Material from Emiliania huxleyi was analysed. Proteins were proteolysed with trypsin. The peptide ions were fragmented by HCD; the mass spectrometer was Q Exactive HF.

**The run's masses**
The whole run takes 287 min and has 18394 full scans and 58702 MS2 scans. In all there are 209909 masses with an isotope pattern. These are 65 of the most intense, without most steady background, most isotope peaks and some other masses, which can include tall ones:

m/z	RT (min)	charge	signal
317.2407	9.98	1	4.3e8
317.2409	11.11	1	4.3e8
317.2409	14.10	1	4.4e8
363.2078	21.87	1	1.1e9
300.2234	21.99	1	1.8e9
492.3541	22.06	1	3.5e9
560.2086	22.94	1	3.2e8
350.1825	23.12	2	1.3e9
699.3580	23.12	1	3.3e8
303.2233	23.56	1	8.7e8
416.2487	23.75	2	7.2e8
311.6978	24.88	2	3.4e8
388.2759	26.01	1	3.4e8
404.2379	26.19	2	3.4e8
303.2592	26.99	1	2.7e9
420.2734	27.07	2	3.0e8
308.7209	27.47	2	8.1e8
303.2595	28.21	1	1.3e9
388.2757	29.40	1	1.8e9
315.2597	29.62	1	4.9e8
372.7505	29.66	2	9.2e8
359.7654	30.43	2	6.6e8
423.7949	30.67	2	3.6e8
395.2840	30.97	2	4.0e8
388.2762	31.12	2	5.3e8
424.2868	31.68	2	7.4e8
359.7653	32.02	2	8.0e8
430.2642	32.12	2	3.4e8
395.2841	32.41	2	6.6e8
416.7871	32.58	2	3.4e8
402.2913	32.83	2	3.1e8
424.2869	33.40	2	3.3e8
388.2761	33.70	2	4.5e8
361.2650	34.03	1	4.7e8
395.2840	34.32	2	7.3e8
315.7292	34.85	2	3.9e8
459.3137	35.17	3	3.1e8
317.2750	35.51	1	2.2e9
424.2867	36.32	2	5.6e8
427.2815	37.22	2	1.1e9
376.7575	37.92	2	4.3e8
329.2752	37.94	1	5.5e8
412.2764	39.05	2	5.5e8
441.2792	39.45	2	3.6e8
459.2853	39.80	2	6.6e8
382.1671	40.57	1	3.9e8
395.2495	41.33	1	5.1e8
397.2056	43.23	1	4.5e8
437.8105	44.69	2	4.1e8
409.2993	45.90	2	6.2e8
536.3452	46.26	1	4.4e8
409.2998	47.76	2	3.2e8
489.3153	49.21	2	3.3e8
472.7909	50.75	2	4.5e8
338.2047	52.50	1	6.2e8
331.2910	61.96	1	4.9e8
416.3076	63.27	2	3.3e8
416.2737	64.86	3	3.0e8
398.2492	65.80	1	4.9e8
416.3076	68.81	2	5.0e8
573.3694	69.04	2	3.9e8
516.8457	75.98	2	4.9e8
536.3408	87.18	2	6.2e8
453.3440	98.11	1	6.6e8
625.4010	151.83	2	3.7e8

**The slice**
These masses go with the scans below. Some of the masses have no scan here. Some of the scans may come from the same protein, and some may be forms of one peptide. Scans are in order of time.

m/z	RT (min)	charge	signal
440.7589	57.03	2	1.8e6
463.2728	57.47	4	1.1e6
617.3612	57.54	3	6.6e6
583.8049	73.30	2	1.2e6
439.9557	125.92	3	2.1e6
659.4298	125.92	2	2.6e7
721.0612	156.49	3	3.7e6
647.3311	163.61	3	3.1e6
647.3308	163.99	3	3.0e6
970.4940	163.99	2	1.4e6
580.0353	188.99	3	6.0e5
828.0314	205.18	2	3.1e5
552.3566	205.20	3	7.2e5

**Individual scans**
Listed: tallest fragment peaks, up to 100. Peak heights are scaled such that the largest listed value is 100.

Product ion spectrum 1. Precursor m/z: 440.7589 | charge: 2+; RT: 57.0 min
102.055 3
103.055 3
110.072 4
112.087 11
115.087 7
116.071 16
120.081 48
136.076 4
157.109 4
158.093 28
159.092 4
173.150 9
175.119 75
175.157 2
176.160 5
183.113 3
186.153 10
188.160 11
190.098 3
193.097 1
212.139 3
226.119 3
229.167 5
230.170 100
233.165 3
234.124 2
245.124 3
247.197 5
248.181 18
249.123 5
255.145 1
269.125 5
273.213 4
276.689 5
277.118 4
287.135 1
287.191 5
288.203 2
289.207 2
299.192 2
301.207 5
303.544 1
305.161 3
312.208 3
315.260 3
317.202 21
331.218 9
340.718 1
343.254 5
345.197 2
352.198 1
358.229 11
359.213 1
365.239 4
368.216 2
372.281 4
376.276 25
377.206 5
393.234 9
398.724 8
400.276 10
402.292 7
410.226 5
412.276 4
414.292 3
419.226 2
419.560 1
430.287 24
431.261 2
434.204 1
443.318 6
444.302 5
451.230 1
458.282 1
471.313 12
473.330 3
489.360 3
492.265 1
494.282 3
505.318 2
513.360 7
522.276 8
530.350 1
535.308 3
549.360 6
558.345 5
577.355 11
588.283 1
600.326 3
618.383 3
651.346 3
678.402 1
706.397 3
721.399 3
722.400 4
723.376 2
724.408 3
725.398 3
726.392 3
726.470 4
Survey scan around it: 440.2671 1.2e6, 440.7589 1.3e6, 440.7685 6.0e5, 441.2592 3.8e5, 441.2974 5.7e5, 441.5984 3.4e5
Fragment assignments: nothing assigned
Candidates: no reliable match

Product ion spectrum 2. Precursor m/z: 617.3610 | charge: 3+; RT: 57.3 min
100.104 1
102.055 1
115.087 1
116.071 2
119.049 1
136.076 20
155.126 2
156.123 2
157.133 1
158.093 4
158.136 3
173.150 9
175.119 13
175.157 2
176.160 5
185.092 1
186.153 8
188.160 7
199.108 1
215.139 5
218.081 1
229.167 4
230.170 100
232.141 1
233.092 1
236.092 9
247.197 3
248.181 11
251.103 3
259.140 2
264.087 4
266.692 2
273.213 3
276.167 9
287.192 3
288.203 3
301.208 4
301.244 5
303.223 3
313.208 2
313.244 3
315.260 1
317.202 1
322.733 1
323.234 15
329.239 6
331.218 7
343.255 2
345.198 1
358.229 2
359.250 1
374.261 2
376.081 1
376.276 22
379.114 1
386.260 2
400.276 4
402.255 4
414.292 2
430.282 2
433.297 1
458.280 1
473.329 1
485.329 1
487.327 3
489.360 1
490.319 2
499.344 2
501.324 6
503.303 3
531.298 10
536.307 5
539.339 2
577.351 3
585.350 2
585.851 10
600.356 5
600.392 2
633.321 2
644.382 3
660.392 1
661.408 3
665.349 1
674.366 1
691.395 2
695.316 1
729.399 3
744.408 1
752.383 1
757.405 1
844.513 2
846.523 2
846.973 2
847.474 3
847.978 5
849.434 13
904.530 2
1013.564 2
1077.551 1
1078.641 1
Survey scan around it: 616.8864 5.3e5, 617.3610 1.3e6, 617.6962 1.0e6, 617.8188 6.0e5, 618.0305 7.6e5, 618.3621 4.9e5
Fragment assignments: 376.28 is y_1+ +K[TMT6plex] | 536.31 is y_2+ +C[Carbamidomethyl] | 665.35 is y_3+ +E | 752.38 is y_4+ +S | 849.43 is y_5+ +P | 660.39 is y_7++ +LK[TMT6plex] | 331.22 is b_1+ +[TMT6plex]-T | 402.26 is b_2+ +A | 531.30 is b_3+ +E | 644.38 is b_4+ +L | 501.32 is b_5++ +K[TMT6plex] | 359.25 is y_1-NH3+ | 303.22 is a_1+ | 374.26 is a_2+ | 503.30 is a_3+ | 102.06 is immonium E | 230.17 is intact tag
Candidates:
1) [TMT6plex]-TAELK[TMT6plex]PSEC[Carbamidomethyl]K[TMT6plex] (99%)
From: 60S ribosomal protein L18a (EMIHUDRAFT_420028, R1FZM9)

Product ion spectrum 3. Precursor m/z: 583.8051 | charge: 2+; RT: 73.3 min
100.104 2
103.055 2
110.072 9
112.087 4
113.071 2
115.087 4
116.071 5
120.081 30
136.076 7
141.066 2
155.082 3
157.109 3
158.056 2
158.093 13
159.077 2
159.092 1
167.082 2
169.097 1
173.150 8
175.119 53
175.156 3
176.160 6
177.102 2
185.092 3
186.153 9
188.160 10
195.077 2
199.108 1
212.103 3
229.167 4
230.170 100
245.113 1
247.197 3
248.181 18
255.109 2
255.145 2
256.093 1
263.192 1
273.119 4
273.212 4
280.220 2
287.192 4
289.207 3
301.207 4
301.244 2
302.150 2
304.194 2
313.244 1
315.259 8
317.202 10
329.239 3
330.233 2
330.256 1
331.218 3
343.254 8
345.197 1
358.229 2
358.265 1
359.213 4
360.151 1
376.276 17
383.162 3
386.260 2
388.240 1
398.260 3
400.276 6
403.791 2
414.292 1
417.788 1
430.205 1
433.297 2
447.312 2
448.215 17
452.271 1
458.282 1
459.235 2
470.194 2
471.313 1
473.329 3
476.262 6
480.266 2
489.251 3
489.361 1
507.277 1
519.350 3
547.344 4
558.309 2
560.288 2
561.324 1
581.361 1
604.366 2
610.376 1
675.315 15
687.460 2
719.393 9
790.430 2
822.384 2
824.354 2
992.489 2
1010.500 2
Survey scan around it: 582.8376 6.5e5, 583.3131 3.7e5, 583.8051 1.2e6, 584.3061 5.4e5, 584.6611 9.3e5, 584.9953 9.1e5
Fragment assignments: 175.12 is y_1+ +R | 448.22 is y_4+ +ASD | 824.35 is y_8+ | 343.25 is b_1+ +[TMT6plex]-L | 400.28 is b_2+ +G | 547.34 is b_3+ +F | 604.37 is b_4+ +G | 719.39 is b_5+ +D | 790.43 is b_6+ +A | 992.49 is b_8+ +SD | 157.11 is y_1-H2O+ | 158.09 is y_1-NH3+ | 273.12 is y_2-NH3+ | 360.15 is y_3-NH3+ | 430.21 is y_4-H2O+ | 315.26 is a_1+ | 519.35 is a_3+ | 112.09 is immonium R-NH3 | 120.08 is immonium F | 230.17 is intact tag
Candidates:
1) [TMT6plex]-LGFGDASDR (85%)
From: RCC1-like domain-containing protein (EHUX00137_LOCUS30829, A0A7S3WRR8)

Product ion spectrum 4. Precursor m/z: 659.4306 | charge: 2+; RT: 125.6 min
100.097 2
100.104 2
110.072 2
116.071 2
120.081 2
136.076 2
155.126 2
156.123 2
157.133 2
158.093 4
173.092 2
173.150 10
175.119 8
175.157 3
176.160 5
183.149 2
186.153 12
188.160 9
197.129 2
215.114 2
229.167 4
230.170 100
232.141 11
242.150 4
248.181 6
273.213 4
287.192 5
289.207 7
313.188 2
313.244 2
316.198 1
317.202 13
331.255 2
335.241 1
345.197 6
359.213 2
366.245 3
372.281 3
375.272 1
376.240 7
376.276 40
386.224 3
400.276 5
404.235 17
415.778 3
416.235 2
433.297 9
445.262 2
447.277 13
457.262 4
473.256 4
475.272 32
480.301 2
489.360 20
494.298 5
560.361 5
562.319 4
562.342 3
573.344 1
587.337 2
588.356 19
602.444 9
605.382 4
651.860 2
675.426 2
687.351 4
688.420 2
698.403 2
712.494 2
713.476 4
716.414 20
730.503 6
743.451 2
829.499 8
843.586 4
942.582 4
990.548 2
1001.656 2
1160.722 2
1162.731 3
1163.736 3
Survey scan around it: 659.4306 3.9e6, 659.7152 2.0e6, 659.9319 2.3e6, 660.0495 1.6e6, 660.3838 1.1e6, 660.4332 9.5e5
Fragment assignments: 376.28 is y_1+ +K[TMT6plex] | 489.36 is y_2+ +L | 602.44 is y_3+ +I | 730.50 is y_4+ +Q | 843.59 is y_5+ +I | 1001.66 is y_7+ +SA | 317.20 is b_1+ +[TMT6plex]-S | 404.24 is b_2+ +S | 475.27 is b_3+ +A | 588.36 is b_4+ +I | 716.41 is b_5+ +Q | 829.50 is b_6+ +I | 942.58 is b_7+ +L | 712.49 is y_4-H2O+ | 713.48 is y_4-NH3+ | 386.22 is b_2-H2O+ | 457.26 is b_3-H2O+ | 698.40 is b_5-H2O+ | 289.21 is a_1+ | 376.24 is a_2+ | 447.28 is a_3+ | 560.36 is a_4+ | 688.42 is a_5+ | 242.15 is internal-IQ | 313.19 is internal-AIQ | 230.17 is intact tag
Candidates:
1) [TMT6plex]-SSAIQILK[TMT6plex] (99%)
From: 60S ribosomal protein L18a (EMIHUDRAFT_420028, R1FZM9)

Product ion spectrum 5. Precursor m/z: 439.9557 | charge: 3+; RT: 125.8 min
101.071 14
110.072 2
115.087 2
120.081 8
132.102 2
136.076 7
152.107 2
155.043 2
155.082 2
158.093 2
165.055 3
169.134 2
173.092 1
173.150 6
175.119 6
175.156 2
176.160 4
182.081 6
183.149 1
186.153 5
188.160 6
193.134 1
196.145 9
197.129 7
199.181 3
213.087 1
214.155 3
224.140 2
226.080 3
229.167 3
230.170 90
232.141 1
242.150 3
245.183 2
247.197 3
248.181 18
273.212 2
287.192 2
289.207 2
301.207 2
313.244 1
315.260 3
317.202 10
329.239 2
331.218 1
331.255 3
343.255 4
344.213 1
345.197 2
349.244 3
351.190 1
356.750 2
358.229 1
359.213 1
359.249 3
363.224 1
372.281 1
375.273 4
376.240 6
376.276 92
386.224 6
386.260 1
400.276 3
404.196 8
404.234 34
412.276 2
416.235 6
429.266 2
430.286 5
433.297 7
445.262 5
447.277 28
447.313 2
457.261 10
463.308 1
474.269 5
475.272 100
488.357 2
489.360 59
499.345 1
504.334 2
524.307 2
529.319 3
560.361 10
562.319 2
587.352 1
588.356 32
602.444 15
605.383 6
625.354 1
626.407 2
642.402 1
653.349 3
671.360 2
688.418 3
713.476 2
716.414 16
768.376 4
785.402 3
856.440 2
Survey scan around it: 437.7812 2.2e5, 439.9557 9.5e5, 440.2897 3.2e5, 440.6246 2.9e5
Same neutral mass as scan 4, in a different charge state and at about the same time. Shared peaks include that scan's b_1+, b_2+, b_3+, b_4+, b_5+, y_1+, y_2+ and y_3+.
Fragment assignments: 376.28 is y_1+ +K[TMT6plex] | 489.36 is y_2+ +L | 245.18 is y_2++ | 602.44 is y_3+ +I | 317.20 is b_1+ +[TMT6plex]-S | 404.23 is b_2+ +S | 475.27 is b_3+ +A | 588.36 is b_4+ +I | 716.41 is b_5+ +Q | 359.25 is y_1-NH3+ | 713.48 is y_4-NH3+ | 386.22 is b_2-H2O+ | 457.26 is b_3-H2O+ | 289.21 is a_1+ | 376.24 is a_2+ | 447.28 is a_3+ | 560.36 is a_4+ | 688.42 is a_5+ | 214.16 is internal-IQ-CO | 242.15 is internal-IQ | 101.07 is immonium Q | 230.17 is intact tag
Candidates:
1) [TMT6plex]-SSAIQILK[TMT6plex] (99%)
From: 60S ribosomal protein L18a (EMIHUDRAFT_420028, R1FZM9)

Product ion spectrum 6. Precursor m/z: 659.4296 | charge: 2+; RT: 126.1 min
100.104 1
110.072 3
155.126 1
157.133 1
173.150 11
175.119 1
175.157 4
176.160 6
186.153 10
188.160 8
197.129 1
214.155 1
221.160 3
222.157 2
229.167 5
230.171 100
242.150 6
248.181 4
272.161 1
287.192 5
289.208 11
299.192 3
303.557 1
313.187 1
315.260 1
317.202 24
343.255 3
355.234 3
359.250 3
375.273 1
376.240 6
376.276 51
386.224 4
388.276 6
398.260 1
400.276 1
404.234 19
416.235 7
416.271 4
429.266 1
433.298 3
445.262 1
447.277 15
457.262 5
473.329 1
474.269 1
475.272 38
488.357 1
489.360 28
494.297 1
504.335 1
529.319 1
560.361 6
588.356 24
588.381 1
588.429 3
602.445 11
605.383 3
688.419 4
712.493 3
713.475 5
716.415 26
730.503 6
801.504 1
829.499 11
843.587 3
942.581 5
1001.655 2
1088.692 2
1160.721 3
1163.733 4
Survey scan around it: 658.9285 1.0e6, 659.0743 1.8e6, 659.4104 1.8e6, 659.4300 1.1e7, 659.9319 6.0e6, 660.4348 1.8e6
The same neutral mass as scan 5, in a different charge state and at about the same time. Recurring here: that scan's b_1+, b_2+, b_3+, b_4+, b_5+, y_1+, y_2+ and y_3+.
Fragment assignments: 376.28 is y_1+ +K[TMT6plex] | 489.36 is y_2+ +L | 602.45 is y_3+ +I | 730.50 is y_4+ +Q | 843.59 is y_5+ +I | 1001.66 is y_7+ +SA | 317.20 is b_1+ +[TMT6plex]-S | 404.23 is b_2+ +S | 475.27 is b_3+ +A | 588.36 is b_4+ +I | 716.42 is b_5+ +Q | 829.50 is b_6+ +I | 942.58 is b_7+ +L | 359.25 is y_1-NH3+ | 712.49 is y_4-H2O+ | 713.48 is y_4-NH3+ | 386.22 is b_2-H2O+ | 457.26 is b_3-H2O+ | 289.21 is a_1+ | 376.24 is a_2+ | 447.28 is a_3+ | 560.36 is a_4+ | 688.42 is a_5+ | 801.50 is a_6+ | 214.16 is internal-IQ-CO | 242.15 is internal-IQ | 272.16 is internal-SAI | 313.19 is internal-AIQ | 355.23 is internal-IQI | 230.17 is intact tag
Candidates:
1) [TMT6plex]-SSAIQILK[TMT6plex] (99%)
From: 60S ribosomal protein L18a (EMIHUDRAFT_420028, R1FZM9)

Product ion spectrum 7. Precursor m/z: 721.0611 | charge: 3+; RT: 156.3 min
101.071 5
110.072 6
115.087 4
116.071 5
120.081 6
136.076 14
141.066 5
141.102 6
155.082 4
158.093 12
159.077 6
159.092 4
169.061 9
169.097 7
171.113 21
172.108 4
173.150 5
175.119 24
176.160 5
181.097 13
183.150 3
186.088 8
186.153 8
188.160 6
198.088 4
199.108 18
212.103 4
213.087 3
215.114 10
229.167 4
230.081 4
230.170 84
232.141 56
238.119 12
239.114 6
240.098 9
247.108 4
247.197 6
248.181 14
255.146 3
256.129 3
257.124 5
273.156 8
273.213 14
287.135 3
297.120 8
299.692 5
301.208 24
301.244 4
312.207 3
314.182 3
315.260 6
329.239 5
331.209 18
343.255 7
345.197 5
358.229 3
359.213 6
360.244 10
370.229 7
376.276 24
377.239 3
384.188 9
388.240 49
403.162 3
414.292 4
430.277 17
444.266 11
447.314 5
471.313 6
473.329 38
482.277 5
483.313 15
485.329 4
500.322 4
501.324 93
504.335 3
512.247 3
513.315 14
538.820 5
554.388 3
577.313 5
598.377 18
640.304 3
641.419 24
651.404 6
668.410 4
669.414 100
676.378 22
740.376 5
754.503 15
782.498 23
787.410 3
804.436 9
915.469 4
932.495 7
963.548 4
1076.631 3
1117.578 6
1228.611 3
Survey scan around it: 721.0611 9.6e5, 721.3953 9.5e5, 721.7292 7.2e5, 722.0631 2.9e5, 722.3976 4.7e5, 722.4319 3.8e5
Fragment assignments: 175.12 is y_1+ +R | 232.14 is y_2+ +G | 331.21 is y_3+ +V | 430.28 is y_4+ +V | 577.31 is y_5+ +M[Oxidation] | 740.38 is y_6+ +Y | 301.21 is b_1+ +[TMT6plex]-A | 388.24 is b_2+ +S | 501.32 is b_3+ +L | 598.38 is b_4+ +P | 669.41 is b_5+ +A | 782.50 is b_6+ +L | 158.09 is y_1-NH3+ | 215.11 is y_2-NH3+ | 314.18 is y_3-NH3+ | 513.32 is y_5-CH4SO+ | 676.38 is y_6-CH4SO+ | 804.44 is y_7-CH4SO+ | 932.50 is y_8-CH4SO+ | 1117.58 is y_10-CH4SO+ | 370.23 is b_2-H2O+ | 483.31 is b_3-H2O+ | 651.40 is b_5-H2O+ | 273.21 is a_1+ | 360.24 is a_2+ | 473.33 is a_3+ | 641.42 is a_5+ | 754.50 is a_6+ | 141.07 is internal-TG-H2O | 141.10 is internal-PA-CO | 159.08 is internal-TG | 169.10 is internal-PA | 171.11 is internal-PT-CO | 181.10 is internal-PT-H2O | 186.09 is internal-GQ | 199.11 is internal-PT | 238.12 is internal-PTG-H2O | 256.13 is internal-PTG | 257.12 is internal-QQ | 287.14 is internal-TGQ | 384.19 is internal-PTGQ | 512.25 is internal-PTGQQ | 640.30 is internal-PTGQQQ | 101.07 is immonium Q | 136.08 is immonium Y | 230.17 is intact tag
Candidates:
1) [TMT6plex]-ASLPALPTGQQQYM[Oxidation]VVGR (99%)
From: 60S ribosomal protein L18a (EMIHUDRAFT_420028, R1FZM9)

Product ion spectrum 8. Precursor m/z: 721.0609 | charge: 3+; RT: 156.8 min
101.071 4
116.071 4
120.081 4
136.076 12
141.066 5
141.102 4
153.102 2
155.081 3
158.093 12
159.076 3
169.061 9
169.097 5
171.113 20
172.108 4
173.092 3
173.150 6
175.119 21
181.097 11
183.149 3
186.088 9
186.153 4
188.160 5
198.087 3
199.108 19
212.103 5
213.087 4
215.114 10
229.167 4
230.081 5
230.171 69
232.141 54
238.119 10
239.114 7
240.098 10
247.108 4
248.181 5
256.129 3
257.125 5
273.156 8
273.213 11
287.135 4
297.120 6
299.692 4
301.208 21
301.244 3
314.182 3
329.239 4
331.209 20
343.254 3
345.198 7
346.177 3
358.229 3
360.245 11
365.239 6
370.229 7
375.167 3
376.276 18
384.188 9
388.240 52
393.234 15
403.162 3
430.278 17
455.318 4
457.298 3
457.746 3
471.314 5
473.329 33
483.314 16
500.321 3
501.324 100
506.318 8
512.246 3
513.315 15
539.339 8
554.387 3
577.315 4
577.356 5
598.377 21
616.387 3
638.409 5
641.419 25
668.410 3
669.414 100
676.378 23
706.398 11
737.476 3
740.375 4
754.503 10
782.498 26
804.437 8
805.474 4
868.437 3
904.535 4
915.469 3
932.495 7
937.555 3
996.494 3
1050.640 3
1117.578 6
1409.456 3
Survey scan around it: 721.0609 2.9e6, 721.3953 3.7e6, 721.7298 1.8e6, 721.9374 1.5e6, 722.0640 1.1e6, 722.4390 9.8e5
Same precursor as scan 7. Recurring here: that scan's b_5+, b_6+, y_1+, y_2+, y_3+, y_4+, y_5+ and y_6+.
Fragment assignments: 175.12 is y_1+ +R | 232.14 is y_2+ +G | 331.21 is y_3+ +V | 430.28 is y_4+ +V | 577.32 is y_5+ +M[Oxidation] | 740.38 is y_6+ +Y | 868.44 is y_7+ +Q | 996.49 is y_8+ +Q | 301.21 is b_1+ +[TMT6plex]-A | 388.24 is b_2+ +S | 501.32 is b_3+ +L | 598.38 is b_4+ +P | 669.41 is b_5+ +A | 782.50 is b_6+ +L | 158.09 is y_1-NH3+ | 215.11 is y_2-NH3+ | 314.18 is y_3-NH3+ | 513.32 is y_5-CH4SO+ | 676.38 is y_6-CH4SO+ | 804.44 is y_7-CH4SO+ | 932.50 is y_8-CH4SO+ | 1117.58 is y_10-CH4SO+ | 370.23 is b_2-H2O+ | 483.31 is b_3-H2O+ | 273.21 is a_1+ | 360.25 is a_2+ | 473.33 is a_3+ | 641.42 is a_5+ | 754.50 is a_6+ | 141.07 is internal-TG-H2O | 141.10 is internal-PA-CO | 159.08 is internal-TG | 169.10 is internal-PA | 171.11 is internal-PT-CO | 181.10 is internal-PT-H2O | 186.09 is internal-GQ | 199.11 is internal-PT | 238.12 is internal-PTG-H2O | 256.13 is internal-PTG | 257.13 is internal-QQ | 287.14 is internal-TGQ | 384.19 is internal-PTGQ | 512.25 is internal-PTGQQ | 101.07 is immonium Q | 136.08 is immonium Y | 230.17 is intact tag
Candidates:
1) [TMT6plex]-ASLPALPTGQQQYM[Oxidation]VVGR (99%)
From: 60S ribosomal protein L18a (EMIHUDRAFT_420028, R1FZM9)

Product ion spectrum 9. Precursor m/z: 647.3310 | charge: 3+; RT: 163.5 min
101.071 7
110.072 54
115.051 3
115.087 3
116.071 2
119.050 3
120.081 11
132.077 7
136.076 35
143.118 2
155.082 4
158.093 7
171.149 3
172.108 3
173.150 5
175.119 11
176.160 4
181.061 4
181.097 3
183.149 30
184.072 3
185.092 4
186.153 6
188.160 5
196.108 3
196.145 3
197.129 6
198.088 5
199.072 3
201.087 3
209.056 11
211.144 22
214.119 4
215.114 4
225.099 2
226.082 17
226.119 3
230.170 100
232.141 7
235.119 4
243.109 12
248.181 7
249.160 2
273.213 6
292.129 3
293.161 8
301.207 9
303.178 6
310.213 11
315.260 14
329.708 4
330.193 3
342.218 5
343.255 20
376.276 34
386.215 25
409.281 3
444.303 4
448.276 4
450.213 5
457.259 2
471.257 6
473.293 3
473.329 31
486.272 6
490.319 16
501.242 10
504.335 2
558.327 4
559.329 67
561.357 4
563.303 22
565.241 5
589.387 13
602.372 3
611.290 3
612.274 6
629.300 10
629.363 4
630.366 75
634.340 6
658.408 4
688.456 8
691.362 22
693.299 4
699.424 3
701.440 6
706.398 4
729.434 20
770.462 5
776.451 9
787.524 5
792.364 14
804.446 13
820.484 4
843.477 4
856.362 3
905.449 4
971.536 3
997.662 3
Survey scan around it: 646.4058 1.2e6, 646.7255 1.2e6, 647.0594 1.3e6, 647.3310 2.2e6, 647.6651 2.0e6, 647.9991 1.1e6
Fragment assignments: 175.12 is y_1+ +R | 232.14 is y_2+ +G | 303.18 is y_3+ +A | 450.21 is y_4+ +M[Oxidation] | 565.24 is y_5+ +D | 693.30 is y_6+ +Q | 856.36 is y_7+ +Y | 343.26 is b_1+ +[TMT6plex]-L | 444.30 is b_2+ +T | 559.33 is b_3+ +D | 630.37 is b_4+ +A | 729.43 is b_5+ +V | 843.48 is b_6+ +N | 971.54 is b_7+ +Q | 158.09 is y_1-NH3+ | 215.11 is y_2-NH3+ | 386.22 is y_4-CH4SO+ | 501.24 is y_5-CH4SO+ | 629.30 is y_6-CH4SO+ | 792.36 is y_7-CH4SO+ | 905.45 is y_8-CH4SO+ | 315.26 is a_1+ | 602.37 is a_4+ | 701.44 is a_5+ | 101.07 is immonium Q | 136.08 is immonium Y | 230.17 is intact tag
Candidates:
1) [TMT6plex]-LTDAVNQLYQDM[Oxidation]AGR (99%)
From: 60S ribosomal protein L18a (EMIHUDRAFT_420028, R1FZM9)

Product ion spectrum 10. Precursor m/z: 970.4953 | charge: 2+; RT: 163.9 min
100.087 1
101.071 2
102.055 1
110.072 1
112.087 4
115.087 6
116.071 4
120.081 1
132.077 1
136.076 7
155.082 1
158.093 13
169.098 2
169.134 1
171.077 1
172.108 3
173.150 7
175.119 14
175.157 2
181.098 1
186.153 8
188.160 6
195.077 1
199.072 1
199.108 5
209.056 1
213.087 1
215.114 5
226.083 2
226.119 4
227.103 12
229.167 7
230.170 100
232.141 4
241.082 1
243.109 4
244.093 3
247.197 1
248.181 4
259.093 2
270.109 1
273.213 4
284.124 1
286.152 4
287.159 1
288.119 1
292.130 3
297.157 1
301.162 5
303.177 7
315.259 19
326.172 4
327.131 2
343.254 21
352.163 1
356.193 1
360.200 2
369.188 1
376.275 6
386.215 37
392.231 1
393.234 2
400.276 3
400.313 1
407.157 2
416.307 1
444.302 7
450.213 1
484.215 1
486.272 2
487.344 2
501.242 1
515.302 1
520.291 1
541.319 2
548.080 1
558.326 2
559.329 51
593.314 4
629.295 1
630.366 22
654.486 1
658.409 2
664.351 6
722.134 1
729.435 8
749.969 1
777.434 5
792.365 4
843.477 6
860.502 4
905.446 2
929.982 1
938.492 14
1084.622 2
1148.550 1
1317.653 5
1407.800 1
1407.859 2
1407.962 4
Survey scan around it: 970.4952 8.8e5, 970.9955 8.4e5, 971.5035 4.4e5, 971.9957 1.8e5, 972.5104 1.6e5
Same neutral mass as scan 9, at another charge and at about the same time. The peaks in common include that scan's b_3+, b_4+, b_5+, b_6+, y_1+, y_2+, y_3+ and y_4+.
Fragment assignments: 175.12 is y_1+ +R | 232.14 is y_2+ +G | 303.18 is y_3+ +A | 450.21 is y_4+ +M[Oxidation] | 343.25 is b_1+ +[TMT6plex]-L | 444.30 is b_2+ +T | 559.33 is b_3+ +D | 630.37 is b_4+ +A | 729.44 is b_5+ +V | 843.48 is b_6+ +N | 1084.62 is b_8+ +QL | 158.09 is y_1-NH3+ | 215.11 is y_2-NH3+ | 286.15 is y_3-NH3+ | 386.22 is y_4-CH4SO+ | 501.24 is y_5-CH4SO+ | 792.37 is y_7-CH4SO+ | 905.45 is y_8-CH4SO+ | 1317.65 is y_12-CH4SO+ | 541.32 is b_3-H2O+ | 315.26 is a_1+ | 416.31 is a_2+ | 938.49 is precursor-CH4SO++ | 270.11 is internal-TDA-H2O | 288.12 is internal-TDA | 356.19 is internal-NQL | 407.16 is internal-YQD | 101.07 is immonium Q | 112.09 is immonium R-NH3 | 136.08 is immonium Y | 230.17 is intact tag
Candidates:
1) [TMT6plex]-LTDAVNQLYQDM[Oxidation]AGR (99%)
From: 60S ribosomal protein L18a (EMIHUDRAFT_420028, R1FZM9)

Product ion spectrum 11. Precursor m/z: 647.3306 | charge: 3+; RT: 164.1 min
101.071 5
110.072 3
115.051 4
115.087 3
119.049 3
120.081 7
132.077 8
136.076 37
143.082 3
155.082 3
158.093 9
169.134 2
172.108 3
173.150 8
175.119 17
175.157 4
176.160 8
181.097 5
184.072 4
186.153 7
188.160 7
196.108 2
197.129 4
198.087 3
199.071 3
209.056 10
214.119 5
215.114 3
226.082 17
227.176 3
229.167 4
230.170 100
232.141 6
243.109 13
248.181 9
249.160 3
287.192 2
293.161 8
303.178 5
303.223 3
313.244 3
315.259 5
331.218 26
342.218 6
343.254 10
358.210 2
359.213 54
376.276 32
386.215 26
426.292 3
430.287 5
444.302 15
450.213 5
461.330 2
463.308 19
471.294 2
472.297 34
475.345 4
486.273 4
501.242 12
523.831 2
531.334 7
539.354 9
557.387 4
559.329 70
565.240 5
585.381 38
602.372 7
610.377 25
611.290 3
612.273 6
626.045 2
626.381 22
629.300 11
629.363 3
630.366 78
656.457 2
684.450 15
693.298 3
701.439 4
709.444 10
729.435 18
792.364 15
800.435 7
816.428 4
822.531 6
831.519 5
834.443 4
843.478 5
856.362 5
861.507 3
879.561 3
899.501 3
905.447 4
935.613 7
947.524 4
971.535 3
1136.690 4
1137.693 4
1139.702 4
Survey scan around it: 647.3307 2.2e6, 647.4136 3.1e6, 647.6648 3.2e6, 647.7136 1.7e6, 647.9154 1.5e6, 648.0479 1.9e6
Same precursor as scan 9. Shared peaks include that scan's b_7+, y_1+, y_2+, y_3+, y_4+, y_5+, y_6+ and y_7+.
Fragment assignments: 175.12 is y_1+ +R | 232.14 is y_2+ +G | 303.18 is y_3+ +A | 450.21 is y_4+ +M[Oxidation] | 565.24 is y_5+ +D | 693.30 is y_6+ +Q | 856.36 is y_7+ +Y | 343.25 is b_1+ +[TMT6plex]-L | 444.30 is b_2+ +T | 559.33 is b_3+ +D | 630.37 is b_4+ +A | 729.44 is b_5+ +V | 843.48 is b_6+ +N | 971.54 is b_7+ +Q | 158.09 is y_1-NH3+ | 215.11 is y_2-NH3+ | 386.22 is y_4-CH4SO+ | 501.24 is y_5-CH4SO+ | 629.30 is y_6-CH4SO+ | 792.36 is y_7-CH4SO+ | 905.45 is y_8-CH4SO+ | 426.29 is b_2-H2O+ | 315.26 is a_1+ | 531.33 is a_3+ | 602.37 is a_4+ | 701.44 is a_5+ | 101.07 is immonium Q | 136.08 is immonium Y | 230.17 is intact tag
Candidates:
1) [TMT6plex]-LTDAVNQLYQDM[Oxidation]AGR (99%)
From: 60S ribosomal protein L18a (EMIHUDRAFT_420028, R1FZM9)

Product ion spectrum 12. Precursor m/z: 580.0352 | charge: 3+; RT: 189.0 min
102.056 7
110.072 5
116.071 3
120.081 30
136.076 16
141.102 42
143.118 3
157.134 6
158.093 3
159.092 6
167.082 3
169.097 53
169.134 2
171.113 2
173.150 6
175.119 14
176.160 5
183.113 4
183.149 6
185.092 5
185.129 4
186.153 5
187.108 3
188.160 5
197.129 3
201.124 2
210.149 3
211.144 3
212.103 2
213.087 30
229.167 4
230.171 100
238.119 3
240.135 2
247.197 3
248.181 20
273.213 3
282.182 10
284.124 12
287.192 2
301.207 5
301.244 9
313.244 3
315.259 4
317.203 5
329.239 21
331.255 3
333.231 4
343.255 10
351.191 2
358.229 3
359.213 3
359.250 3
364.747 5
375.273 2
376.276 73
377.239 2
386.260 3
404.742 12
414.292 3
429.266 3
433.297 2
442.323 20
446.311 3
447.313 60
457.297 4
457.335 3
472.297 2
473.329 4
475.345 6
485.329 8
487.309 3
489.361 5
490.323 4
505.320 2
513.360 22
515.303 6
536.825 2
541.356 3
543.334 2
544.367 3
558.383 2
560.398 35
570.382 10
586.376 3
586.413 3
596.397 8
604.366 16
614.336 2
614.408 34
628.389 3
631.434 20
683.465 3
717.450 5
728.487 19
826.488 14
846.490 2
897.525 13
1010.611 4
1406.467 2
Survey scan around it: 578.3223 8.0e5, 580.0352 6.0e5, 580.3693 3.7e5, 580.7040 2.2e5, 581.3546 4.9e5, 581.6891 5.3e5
Fragment assignments: 376.28 is y_1+ +K[TMT6plex] | 447.31 is y_2+ +A | 560.40 is y_3+ +L | 631.43 is y_4+ +A | 728.49 is y_5+ +P | 364.75 is y_5++ | 329.24 is b_1+ +[TMT6plex]-V | 442.32 is b_2+ +L | 513.36 is b_3+ +A | 614.41 is b_4+ +T | 826.49 is b_6+ +PD | 897.53 is b_7+ +A | 1010.61 is b_8+ +L | 359.25 is y_1-NH3+ | 505.32 is y_8-H2O++ | 604.37 is y_10-H2O++ | 596.40 is b_4-H2O+ | 301.24 is a_1+ | 586.41 is a_4+ | 282.18 is internal-ALP | 284.12 is internal-PDA | 230.17 is intact tag
Candidates:
1) [TMT6plex]-VLATPDALPALAK[TMT6plex] (99%)
From: Large ribosomal subunit protein uL1c (EMIHUDRAFT_216776, R1D318)

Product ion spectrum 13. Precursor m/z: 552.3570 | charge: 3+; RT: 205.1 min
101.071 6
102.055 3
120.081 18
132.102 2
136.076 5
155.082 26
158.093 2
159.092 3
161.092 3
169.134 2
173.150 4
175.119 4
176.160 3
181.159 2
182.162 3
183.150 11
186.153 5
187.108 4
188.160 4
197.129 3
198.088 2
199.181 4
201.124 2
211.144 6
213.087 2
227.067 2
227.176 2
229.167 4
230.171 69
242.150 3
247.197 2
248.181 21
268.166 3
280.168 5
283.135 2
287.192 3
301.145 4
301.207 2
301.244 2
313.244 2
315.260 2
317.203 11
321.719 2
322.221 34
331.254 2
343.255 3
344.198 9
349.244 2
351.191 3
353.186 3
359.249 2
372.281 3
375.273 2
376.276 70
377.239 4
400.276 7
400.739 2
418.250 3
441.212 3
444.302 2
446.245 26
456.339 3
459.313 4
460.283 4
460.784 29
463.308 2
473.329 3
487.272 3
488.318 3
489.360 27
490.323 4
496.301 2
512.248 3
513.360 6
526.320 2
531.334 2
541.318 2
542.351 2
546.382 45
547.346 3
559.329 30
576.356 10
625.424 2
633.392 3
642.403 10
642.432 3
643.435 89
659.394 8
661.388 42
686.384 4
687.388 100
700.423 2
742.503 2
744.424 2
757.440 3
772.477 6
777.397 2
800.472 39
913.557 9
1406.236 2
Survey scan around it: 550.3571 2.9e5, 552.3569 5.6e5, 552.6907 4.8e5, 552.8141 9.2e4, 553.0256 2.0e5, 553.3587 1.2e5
Fragment assignments: 376.28 is y_1+ +K[TMT6plex] | 489.36 is y_2+ +L | 546.38 is y_3+ +G | 643.44 is y_4+ +P | 322.22 is y_4++ | 742.50 is y_5+ +V | 317.20 is b_1+ +[TMT6plex]-S | 446.25 is b_2+ +E | 559.33 is b_3+ +L | 687.39 is b_4+ +Q | 800.47 is b_5+ +L | 913.56 is b_6+ +L | 359.25 is y_1-NH3+ | 625.42 is y_4-H2O+ | 541.32 is b_3-H2O+ | 418.25 is a_2+ | 531.33 is a_3+ | 659.39 is a_4+ | 772.48 is a_5+ | 155.08 is internal-PG | 169.13 is internal-VP-CO | 197.13 is internal-VP | 199.18 is internal-LL-CO | 227.18 is internal-LL | 242.15 is internal-LQ | 268.17 is internal-PGL | 101.07 is immonium Q | 102.06 is immonium E | 230.17 is intact tag
Candidates:
1) [TMT6plex]-SELQLLVPGLK[TMT6plex] (99%)
From: TIR domain-containing protein (EMIHUDRAFT_422778, R1B4R4)

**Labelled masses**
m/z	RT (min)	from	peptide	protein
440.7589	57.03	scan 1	unlabelled	-
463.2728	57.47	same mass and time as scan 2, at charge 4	[TMT6plex]-TAELK[TMT6plex]PSEC[Carbamidomethyl]K[TMT6plex]	60S ribosomal protein L18a (R1FZM9)
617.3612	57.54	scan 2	[TMT6plex]-TAELK[TMT6plex]PSEC[Carbamidomethyl]K[TMT6plex]	60S ribosomal protein L18a (R1FZM9)
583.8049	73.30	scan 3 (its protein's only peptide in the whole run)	[TMT6plex]-LGFGDASDR	RCC1-like domain-containing protein (A0A7S3WRR8) (rests on one peptide)
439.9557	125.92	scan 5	[TMT6plex]-SSAIQILK[TMT6plex]	60S ribosomal protein L18a (R1FZM9)
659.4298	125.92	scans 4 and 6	[TMT6plex]-SSAIQILK[TMT6plex]	60S ribosomal protein L18a (R1FZM9)
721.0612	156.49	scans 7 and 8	[TMT6plex]-ASLPALPTGQQQYM[Oxidation]VVGR	60S ribosomal protein L18a (R1FZM9)
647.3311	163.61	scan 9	[TMT6plex]-LTDAVNQLYQDM[Oxidation]AGR	60S ribosomal protein L18a (R1FZM9)
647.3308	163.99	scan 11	[TMT6plex]-LTDAVNQLYQDM[Oxidation]AGR	60S ribosomal protein L18a (R1FZM9)
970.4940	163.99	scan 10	[TMT6plex]-LTDAVNQLYQDM[Oxidation]AGR	60S ribosomal protein L18a (R1FZM9)
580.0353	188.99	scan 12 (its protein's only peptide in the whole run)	[TMT6plex]-VLATPDALPALAK[TMT6plex]	Large ribosomal subunit protein uL1c (R1D318) (rests on one peptide)
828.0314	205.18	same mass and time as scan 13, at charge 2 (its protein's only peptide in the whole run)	[TMT6plex]-SELQLLVPGLK[TMT6plex]	TIR domain-containing protein (R1B4R4) (rests on one peptide)
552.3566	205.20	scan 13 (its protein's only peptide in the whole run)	[TMT6plex]-SELQLLVPGLK[TMT6plex]	TIR domain-containing protein (R1B4R4) (rests on one peptide)

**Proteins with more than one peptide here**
- Scans 2, 4, 5, 6, 7, 8, 9, 10 and 11: 4 peptides of 60S ribosomal protein L18a (EMIHUDRAFT_420028, R1FZM9). These scans cover residues 6-23, 114-128 and 133-150 of its 190 residues.